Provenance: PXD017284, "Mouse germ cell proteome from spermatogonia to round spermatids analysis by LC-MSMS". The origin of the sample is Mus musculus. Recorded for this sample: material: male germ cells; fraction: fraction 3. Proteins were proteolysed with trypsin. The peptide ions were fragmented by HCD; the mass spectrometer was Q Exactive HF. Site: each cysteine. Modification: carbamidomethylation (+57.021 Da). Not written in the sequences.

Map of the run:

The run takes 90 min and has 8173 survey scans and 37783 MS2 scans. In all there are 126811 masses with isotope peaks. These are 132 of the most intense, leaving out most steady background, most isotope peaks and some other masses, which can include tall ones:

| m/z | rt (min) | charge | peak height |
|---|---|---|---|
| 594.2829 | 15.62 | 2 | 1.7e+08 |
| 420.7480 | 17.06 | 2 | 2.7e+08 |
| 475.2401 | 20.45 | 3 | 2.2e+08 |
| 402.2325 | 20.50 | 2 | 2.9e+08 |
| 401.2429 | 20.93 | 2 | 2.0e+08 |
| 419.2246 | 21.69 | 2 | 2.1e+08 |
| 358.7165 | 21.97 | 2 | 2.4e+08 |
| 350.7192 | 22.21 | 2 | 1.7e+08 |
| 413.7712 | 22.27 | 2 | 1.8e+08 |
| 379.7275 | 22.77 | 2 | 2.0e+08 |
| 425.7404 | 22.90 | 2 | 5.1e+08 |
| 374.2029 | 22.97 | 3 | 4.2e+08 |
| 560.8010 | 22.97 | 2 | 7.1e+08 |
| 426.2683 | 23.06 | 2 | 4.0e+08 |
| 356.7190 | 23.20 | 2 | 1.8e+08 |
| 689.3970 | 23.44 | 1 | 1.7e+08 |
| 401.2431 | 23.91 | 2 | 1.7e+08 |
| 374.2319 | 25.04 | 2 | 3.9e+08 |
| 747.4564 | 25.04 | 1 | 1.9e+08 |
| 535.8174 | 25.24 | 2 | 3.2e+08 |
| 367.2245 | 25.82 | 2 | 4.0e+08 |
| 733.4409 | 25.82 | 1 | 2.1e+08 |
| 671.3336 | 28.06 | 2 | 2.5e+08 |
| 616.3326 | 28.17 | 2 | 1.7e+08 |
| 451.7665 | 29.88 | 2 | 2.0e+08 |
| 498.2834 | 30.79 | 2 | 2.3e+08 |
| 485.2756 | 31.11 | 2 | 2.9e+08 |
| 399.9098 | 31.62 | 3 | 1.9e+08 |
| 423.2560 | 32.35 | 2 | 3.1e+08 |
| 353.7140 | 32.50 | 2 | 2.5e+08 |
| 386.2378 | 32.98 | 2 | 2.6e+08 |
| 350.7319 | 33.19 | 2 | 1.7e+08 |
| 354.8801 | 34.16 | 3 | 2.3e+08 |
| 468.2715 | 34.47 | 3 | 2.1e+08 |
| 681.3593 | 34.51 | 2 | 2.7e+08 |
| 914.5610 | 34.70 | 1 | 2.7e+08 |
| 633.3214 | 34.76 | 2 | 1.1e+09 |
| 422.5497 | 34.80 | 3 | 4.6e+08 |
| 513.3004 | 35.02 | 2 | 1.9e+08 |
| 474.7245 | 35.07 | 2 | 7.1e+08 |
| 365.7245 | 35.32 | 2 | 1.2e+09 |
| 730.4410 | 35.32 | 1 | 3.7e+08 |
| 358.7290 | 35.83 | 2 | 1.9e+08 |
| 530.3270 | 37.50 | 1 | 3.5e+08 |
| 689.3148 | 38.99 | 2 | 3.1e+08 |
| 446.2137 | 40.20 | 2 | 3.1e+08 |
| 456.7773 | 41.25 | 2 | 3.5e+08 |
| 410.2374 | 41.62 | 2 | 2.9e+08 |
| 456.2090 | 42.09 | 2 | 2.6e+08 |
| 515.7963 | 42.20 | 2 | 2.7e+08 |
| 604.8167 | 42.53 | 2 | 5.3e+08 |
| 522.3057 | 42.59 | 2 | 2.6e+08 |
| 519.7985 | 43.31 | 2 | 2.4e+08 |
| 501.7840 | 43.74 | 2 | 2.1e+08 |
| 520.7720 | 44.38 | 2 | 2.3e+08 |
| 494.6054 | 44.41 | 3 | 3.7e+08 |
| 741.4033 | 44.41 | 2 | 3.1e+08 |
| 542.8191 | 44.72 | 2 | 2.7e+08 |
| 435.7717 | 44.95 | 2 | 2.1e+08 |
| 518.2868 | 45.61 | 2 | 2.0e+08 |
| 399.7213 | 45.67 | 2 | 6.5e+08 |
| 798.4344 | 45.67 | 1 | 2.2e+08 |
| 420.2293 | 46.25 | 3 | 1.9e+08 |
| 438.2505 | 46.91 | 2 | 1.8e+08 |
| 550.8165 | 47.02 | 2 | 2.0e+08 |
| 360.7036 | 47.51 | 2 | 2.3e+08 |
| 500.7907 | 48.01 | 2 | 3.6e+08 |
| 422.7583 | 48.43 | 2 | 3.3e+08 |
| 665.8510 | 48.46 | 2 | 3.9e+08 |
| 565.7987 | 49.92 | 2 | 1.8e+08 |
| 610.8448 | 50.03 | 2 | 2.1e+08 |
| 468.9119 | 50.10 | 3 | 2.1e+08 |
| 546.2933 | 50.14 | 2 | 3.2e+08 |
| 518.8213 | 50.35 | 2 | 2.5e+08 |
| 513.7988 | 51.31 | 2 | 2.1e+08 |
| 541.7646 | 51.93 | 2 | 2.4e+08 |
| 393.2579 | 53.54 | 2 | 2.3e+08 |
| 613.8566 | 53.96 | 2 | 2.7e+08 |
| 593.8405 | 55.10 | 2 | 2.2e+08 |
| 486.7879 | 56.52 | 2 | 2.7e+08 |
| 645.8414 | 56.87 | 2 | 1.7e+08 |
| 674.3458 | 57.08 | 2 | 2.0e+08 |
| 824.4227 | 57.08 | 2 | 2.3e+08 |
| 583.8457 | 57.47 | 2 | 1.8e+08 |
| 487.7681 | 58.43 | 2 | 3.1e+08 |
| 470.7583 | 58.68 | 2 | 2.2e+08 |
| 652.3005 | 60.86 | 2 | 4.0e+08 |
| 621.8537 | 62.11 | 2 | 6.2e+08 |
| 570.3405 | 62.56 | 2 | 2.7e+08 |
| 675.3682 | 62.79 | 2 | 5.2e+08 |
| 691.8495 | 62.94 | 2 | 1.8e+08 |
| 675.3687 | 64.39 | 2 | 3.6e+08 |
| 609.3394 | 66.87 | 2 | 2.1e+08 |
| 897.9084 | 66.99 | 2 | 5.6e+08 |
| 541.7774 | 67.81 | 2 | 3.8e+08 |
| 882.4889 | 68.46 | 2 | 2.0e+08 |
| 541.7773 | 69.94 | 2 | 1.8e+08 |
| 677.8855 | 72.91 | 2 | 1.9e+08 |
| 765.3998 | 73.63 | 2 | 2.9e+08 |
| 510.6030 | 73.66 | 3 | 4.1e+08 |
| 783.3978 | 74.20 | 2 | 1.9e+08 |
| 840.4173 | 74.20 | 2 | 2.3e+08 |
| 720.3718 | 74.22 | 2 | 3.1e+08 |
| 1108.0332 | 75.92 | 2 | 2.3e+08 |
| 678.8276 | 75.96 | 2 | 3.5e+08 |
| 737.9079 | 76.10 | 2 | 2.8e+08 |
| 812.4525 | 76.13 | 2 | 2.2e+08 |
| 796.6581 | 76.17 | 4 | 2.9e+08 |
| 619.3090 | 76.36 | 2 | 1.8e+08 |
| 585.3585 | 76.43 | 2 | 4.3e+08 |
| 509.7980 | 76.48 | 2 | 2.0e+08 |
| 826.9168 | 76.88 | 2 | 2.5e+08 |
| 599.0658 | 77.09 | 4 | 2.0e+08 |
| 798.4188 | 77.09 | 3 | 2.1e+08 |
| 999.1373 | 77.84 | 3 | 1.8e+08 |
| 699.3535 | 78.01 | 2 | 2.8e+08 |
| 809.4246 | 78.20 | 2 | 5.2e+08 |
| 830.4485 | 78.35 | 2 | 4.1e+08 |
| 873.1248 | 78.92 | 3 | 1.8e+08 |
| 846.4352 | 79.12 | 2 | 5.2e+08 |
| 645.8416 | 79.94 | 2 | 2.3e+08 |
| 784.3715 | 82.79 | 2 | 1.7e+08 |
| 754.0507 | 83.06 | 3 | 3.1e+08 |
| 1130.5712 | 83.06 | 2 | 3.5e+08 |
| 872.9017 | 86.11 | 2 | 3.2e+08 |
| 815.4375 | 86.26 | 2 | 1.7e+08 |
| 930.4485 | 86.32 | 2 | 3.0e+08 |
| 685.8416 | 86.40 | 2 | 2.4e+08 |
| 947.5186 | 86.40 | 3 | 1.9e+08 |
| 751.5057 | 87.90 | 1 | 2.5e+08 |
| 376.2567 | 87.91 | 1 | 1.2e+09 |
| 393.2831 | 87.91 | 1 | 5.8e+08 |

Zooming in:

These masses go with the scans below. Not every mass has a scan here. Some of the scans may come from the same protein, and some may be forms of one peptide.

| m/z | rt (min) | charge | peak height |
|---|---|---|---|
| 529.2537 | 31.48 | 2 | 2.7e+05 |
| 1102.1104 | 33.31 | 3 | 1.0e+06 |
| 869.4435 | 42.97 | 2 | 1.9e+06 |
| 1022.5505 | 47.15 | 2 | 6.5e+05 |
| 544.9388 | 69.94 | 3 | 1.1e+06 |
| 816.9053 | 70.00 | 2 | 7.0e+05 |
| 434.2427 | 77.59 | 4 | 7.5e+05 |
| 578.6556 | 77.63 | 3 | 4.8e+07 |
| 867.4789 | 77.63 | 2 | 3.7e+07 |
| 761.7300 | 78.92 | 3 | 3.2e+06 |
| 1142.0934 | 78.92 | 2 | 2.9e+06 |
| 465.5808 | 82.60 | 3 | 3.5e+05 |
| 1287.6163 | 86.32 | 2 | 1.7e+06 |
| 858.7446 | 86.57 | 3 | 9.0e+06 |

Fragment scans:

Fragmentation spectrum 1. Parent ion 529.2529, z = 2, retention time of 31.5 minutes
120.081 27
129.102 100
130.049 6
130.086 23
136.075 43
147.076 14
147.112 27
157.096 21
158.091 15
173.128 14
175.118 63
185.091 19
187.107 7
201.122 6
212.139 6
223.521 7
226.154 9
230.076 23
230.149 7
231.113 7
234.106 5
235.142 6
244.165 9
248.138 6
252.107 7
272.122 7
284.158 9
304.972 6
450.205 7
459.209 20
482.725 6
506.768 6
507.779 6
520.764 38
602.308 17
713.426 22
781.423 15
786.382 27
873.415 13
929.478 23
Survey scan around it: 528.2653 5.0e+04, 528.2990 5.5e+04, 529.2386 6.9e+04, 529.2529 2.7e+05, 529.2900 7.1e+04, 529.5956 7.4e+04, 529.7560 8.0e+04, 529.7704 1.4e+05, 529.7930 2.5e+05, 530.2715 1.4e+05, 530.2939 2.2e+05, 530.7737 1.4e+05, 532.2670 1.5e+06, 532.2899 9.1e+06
Peptide: SPSPSPGSWR, probability 90%
From: Guanine nucleotide exchange factor DBS (Mcf2l, Q64096)
Peak annotations:
ion	m/z
a2	157.10
y1-NH3	158.09
y1	175.12
b2	185.09
b3	272.12
y5	602.31
y7	786.38
y8	873.42

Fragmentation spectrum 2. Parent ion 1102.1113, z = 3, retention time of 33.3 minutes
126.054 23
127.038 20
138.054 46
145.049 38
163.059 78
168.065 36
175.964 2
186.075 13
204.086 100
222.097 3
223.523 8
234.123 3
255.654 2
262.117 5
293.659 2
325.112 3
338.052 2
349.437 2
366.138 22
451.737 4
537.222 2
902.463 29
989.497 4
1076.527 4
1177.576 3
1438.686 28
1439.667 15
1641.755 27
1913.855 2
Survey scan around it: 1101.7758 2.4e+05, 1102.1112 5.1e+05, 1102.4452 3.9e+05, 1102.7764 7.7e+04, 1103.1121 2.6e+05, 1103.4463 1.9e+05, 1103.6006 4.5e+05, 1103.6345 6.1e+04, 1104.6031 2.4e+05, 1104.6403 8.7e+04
Peptide: N[+1864.6342]FTSSPPGQTQFK selected as M+1, probability 90%
From: Protein O-glucosyltransferase 3 (Poglut3, G5E897)
Peak annotations:
ion	m/z
HexNAc fragment oxonium	138.05
HexNAc-2H2O oxonium	168.07
HexNAc-H2O oxonium	186.08
HexNAc oxonium	204.09
a2	234.12
b2	262.12
HexHexNAc oxonium	366.14
y8++	451.74
b5	537.22
y8	902.46
y9	989.50
y10	1076.53
y11	1177.58
Y0	1438.69
Y1	1641.76

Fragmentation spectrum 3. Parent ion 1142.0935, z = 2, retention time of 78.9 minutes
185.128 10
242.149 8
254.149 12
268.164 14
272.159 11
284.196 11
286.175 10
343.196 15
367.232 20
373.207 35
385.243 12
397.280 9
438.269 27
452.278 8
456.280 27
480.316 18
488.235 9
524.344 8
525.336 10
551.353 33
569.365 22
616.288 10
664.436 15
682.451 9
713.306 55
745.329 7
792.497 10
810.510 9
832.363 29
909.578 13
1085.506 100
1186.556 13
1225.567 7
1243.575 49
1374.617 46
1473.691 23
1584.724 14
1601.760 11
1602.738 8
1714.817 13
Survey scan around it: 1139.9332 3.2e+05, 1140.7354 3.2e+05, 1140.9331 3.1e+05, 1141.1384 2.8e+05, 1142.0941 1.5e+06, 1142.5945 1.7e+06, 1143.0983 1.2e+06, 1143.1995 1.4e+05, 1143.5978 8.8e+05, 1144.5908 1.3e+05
Peptide: LATVALLQVMGTPGVSEQDPEK, probability 99%
From: Required for excision 1-B domain-containing protein (Rex1bd, Q9CYZ6)
Peak annotations:
ion	m/z
b2	185.13
LQ internal	242.15
PGV internal	254.15
b3-H2O	268.16
ATV internal	272.16
VAL internal	284.20
b3	286.18
ATVA internal	343.20
b4-H2O	367.23
y3	373.21
b4	385.24
VALL internal	397.28
b5-H2O	438.27
b5	456.28
y4	488.24
b6-H2O	551.35
b6	569.37
y5	616.29
b7-H2O	664.44
b7	682.45
y6	745.33
b8-H2O	792.50
b8	810.51
y7	832.36
b9	909.58
y10	1085.51
y11	1186.56
y12-H2O	1225.57
y12	1243.58
y13	1374.62
y14	1473.69
y15-NH3	1584.72
y15	1601.76
y16	1714.82

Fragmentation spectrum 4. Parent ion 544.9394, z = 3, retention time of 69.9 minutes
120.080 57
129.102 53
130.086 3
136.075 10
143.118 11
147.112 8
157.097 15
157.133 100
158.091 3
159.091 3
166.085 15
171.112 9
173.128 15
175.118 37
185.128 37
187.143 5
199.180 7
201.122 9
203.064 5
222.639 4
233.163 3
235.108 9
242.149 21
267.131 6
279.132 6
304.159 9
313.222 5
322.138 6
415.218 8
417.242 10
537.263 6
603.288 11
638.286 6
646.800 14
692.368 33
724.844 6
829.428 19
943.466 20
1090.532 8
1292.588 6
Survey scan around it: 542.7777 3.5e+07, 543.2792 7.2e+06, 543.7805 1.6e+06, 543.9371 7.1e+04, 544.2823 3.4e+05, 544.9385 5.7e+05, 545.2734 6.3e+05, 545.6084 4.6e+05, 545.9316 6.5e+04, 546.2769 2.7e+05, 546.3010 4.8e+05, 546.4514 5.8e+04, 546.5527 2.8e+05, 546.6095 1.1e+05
Peptide: ALGVSN[+0.9840]FNHFQIER, probability 98%
From: Aldose reductase-related protein 2 (Akr1b8, P45377)
Peak annotations:
ion	m/z
imm. F	120.08
GV-CO internal	129.10
LG-CO internal	143.12
GV internal	157.10
a2	157.13
y1-NH3	158.09
LG internal	171.11
y1	175.12
b2	185.13
SN[+0.9840] internal	203.06
b3	242.15
y2	304.16
y6++	415.22
y3	417.24
y8-NH3++	537.26
y9++	603.29
y10-NH3++	638.29
y10++	646.80
y5	692.37
y12++	724.84
y6	829.43
y7	943.47
y8	1090.53
y10	1292.59

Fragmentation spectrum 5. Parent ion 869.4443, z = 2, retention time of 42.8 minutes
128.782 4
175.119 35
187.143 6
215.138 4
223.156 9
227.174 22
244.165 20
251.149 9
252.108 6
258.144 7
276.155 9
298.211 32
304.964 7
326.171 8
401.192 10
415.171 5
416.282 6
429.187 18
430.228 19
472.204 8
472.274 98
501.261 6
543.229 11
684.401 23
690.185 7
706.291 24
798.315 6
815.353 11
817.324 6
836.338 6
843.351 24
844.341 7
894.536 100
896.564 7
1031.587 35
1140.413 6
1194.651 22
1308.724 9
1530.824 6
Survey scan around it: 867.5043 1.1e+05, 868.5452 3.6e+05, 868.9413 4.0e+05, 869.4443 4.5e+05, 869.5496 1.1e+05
Peptide: no reliable match

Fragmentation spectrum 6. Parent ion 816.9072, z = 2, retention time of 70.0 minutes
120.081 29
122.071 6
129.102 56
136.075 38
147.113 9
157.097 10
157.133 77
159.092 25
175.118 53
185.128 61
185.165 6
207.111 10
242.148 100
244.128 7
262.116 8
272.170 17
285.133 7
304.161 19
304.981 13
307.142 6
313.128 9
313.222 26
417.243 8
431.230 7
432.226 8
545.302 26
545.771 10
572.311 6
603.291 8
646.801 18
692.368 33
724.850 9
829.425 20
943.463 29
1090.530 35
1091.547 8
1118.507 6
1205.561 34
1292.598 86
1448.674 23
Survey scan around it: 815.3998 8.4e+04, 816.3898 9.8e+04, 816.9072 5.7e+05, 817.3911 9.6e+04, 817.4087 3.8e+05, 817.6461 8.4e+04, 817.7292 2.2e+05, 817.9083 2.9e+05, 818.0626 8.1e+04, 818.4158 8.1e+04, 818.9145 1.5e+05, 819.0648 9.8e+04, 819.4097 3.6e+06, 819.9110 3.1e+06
The same neutral mass as scan 4, in a different charge state and at about the same time. Recurring here: scan 4's y5, y6, y7, y8, y9++, y10, y10++ and y12++.
Peptide: ALGVSN[+0.9840]FNHFQIER, probability 99%
From: Aldose reductase-related protein 2 (Akr1b8, P45377)
Peak annotations:
ion	m/z
imm. F	120.08
GV-CO internal	129.10
GV internal	157.10
a2	157.13
y1	175.12
b2	185.13
b3	242.15
GVS internal	244.13
FN internal	262.12
HF internal	285.13
y2	304.16
y3	417.24
y4	545.30
y8++	545.77
y9++	603.29
y10++	646.80
y5	692.37
y12++	724.85
y6	829.43
y7	943.46
y8	1090.53
y9	1205.56
y10	1292.60
y12	1448.67

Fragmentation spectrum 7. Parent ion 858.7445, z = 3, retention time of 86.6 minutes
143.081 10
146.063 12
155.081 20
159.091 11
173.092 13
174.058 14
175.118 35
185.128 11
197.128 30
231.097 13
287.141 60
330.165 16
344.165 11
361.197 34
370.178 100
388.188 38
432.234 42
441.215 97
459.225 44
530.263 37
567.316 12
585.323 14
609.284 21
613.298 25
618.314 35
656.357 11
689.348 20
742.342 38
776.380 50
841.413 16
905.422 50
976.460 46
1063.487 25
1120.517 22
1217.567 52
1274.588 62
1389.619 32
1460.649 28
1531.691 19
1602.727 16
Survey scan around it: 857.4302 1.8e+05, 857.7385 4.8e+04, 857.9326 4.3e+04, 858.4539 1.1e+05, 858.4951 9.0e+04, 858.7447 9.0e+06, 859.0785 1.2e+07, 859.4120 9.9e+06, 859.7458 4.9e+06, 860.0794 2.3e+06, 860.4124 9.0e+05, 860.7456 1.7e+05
Peptide: [+42.0106]-MLTAATEVLAAADGPGSAESAWAWR, probability 99%
From: Required for excision 1-B domain-containing protein (Rex1bd, Q9CYZ6)
Peak annotations:
ion	m/z
AA internal	143.08
a1	146.06
GP internal	155.08
imm. W	159.09
TA internal	173.09
b1	174.06
y1	175.12
LA internal	185.13
TE internal	231.10
b2	287.14
TEV internal	330.17
y2	361.20
b3-H2O	370.18
b3	388.19
y3	432.23
b4-H2O	441.22
b4	459.23
b5	530.26
y11++	609.28
b6-H2O	613.30
y4	618.31
y5	689.35
b7-H2O	742.34
y6	776.38
b8-H2O	841.41
y7	905.42
y8	976.46
y9	1063.49
y10	1120.52
y11	1217.57
y12	1274.59
y13	1389.62
y14	1460.65
y15	1531.69
y16	1602.73

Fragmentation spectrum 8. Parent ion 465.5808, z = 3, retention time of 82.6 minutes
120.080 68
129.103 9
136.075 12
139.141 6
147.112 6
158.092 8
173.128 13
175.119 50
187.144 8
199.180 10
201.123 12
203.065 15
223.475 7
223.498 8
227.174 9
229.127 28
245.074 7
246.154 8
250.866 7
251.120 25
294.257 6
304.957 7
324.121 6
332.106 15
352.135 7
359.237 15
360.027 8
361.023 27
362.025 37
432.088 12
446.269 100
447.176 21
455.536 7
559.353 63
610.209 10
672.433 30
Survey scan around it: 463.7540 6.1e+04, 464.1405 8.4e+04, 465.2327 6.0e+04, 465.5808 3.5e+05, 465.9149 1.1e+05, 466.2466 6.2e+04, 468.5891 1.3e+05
Peptide: MFSDEILLSLAR, probability 99%
From: Protein O-glucosyltransferase 3 (Poglut3, G5E897)
Peak annotations:
ion	m/z
imm. F	120.08
y1-NH3	158.09
LS-CO internal	173.13
y1	175.12
IL-CO internal	199.18
LS internal	201.12
SD internal	203.07
IL internal	227.17
y2-NH3	229.13
DE internal	245.07
y2	246.15
a2	251.12
SDE internal	332.11
y3	359.24
y4	446.27
y5	559.35
b5	610.21
y6	672.43

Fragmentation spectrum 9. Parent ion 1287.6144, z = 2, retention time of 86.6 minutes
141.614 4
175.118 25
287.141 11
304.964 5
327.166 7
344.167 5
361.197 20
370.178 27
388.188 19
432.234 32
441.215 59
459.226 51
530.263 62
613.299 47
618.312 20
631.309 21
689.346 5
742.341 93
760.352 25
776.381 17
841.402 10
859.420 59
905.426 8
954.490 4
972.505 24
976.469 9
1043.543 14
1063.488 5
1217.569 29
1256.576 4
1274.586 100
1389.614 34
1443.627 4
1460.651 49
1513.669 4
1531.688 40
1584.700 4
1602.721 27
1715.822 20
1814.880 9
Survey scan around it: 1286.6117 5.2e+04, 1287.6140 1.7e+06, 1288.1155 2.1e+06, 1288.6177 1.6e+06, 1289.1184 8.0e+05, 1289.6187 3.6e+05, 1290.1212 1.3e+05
Same neutral mass as scan 7, in a different charge state and at about the same time. The peaks in common include scan 7's y8, y9, y11, y12, y13, y14, y15 and y16.
Peptide: [+42.0106]-MLTAATEVLAAADGPGSAESAWAWR, probability 99%
From: Required for excision 1-B domain-containing protein (Rex1bd, Q9CYZ6)
Peak annotations:
ion	m/z
y1	175.12
b2	287.14
y2-NH3	344.17
y2	361.20
b3-H2O	370.18
b3	388.19
y3	432.23
b4-H2O	441.22
b4	459.23
b5	530.26
b6-H2O	613.30
y4	618.31
b6	631.31
y5	689.35
b7-H2O	742.34
b7	760.35
y6	776.38
b8-H2O	841.40
b8	859.42
y7	905.43
b9-H2O	954.49
b9	972.51
y8	976.47
b10	1043.54
y9	1063.49
y11	1217.57
y12-H2O	1256.58
y12	1274.59
y13	1389.61
y14-NH3	1443.63
y14	1460.65
y15-H2O	1513.67
y15	1531.69
y16-H2O	1584.70
y16	1602.72
y17	1715.82
y18	1814.88

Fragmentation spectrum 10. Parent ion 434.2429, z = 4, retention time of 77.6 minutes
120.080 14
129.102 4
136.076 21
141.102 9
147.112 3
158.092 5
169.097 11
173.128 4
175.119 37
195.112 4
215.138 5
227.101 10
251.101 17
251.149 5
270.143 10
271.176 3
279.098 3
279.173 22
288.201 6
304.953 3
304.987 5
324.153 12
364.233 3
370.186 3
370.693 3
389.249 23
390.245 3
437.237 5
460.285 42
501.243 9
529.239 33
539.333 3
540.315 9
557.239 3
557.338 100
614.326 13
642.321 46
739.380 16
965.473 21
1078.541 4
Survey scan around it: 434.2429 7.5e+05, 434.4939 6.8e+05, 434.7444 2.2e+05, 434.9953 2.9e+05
Peptide: DYLHLPPEIVPATLR, probability 99%
From: Small ribosomal subunit protein eS10 (Rps10, P63325)
Peak annotations:
ion	m/z
imm. Y	136.08
PA-CO internal	141.10
y1-NH3	158.09
PA internal	169.10
y1	175.12
PP internal	195.11
TL internal	215.14
PE internal	227.10
a2	251.10
LH internal	251.15
PAT internal	270.14
y2-NH3	271.18
b2	279.10
y5++	279.17
y2	288.20
PPE internal	324.15
LHL internal	364.23
b6++	370.19
y3	389.25
LPPE internal	437.24
y4	460.29
a4	501.24
b4	529.24
y5-H2O	539.33
y14+++	540.32
y5	557.34
a5	614.33
b5	642.32
b6	739.38
b8	965.47
b9	1078.54

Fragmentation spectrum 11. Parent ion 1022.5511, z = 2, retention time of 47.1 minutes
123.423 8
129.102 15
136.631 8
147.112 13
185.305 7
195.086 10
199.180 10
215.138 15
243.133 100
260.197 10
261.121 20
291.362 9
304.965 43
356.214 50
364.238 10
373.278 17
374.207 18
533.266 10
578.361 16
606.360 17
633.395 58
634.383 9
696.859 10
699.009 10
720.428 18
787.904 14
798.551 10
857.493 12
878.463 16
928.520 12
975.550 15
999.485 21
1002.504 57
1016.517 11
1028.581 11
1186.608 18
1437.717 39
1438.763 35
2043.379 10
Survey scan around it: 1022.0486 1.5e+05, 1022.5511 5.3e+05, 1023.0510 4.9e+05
Peptide: IEILHGSEHVAHSPYILK selected as M+1, probability 99%
From: Protein O-glucosyltransferase 3 (Poglut3, G5E897)
Peak annotations:
ion	m/z
y1-H2O	129.10
y1	147.11
HG internal	195.09
a2	215.14
b2	243.13
y2	260.20
PY internal	261.12
b3	356.21
y3	373.28
PYI internal	374.21
a5	578.36
b5	606.36
y5	633.40
b13-H2O++	696.86
y6	720.43
y14++	787.90
y7	857.49
y8	928.52
b9	1016.52
b11	1186.61

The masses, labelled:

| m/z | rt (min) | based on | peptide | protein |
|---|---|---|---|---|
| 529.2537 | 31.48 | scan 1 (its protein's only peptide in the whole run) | SPSPSPGSWR | Mcf2l (rests on one peptide) |
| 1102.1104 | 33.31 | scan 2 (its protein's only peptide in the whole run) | N[+1864.6342]FTSSPPGQTQFK selected as M+1 | Poglut3 (rests on one peptide) |
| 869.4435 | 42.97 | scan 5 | unknown | - |
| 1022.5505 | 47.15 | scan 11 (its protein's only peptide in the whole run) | IEILHGSEHVAHSPYILK selected as M+1 | Poglut3 (rests on one peptide) |
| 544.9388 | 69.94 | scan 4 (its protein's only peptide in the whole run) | ALGVSN[+0.9840]FNHFQIER | Akr1b8 (rests on one peptide) |
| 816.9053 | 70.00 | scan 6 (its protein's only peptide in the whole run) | ALGVSN[+0.9840]FNHFQIER | Akr1b8 (rests on one peptide) |
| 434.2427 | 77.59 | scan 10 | DYLHLPPEIVPATLR | Rps10 |
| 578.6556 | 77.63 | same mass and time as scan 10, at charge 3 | DYLHLPPEIVPATLR | Rps10 |
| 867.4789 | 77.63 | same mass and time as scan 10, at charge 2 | DYLHLPPEIVPATLR | Rps10 |
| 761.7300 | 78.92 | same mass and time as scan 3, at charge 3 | LATVALLQVMGTPGVSEQDPEK | Rex1bd |
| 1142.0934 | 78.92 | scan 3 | LATVALLQVMGTPGVSEQDPEK | Rex1bd |
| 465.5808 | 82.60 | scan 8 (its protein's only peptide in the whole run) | MFSDEILLSLAR | Poglut3 (rests on one peptide) |
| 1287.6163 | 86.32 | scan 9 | [+42.0106]-MLTAATEVLAAADGPGSAESAWAWR | Rex1bd |
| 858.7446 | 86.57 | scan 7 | [+42.0106]-MLTAATEVLAAADGPGSAESAWAWR | Rex1bd |

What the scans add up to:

- Scans 2, 8 and 11: 3 peptides of Protein O-glucosyltransferase 3 (Poglut3, G5E897). These scans cover residues 56-68, 111-128 and 212-223 of its 503 residues.
- Scans 3, 7 and 9: 2 peptides of Required for excision 1-B domain-containing protein (Rex1bd, Q9CYZ6). These scans cover residues 1-25 and 118-139 of its 169 residues.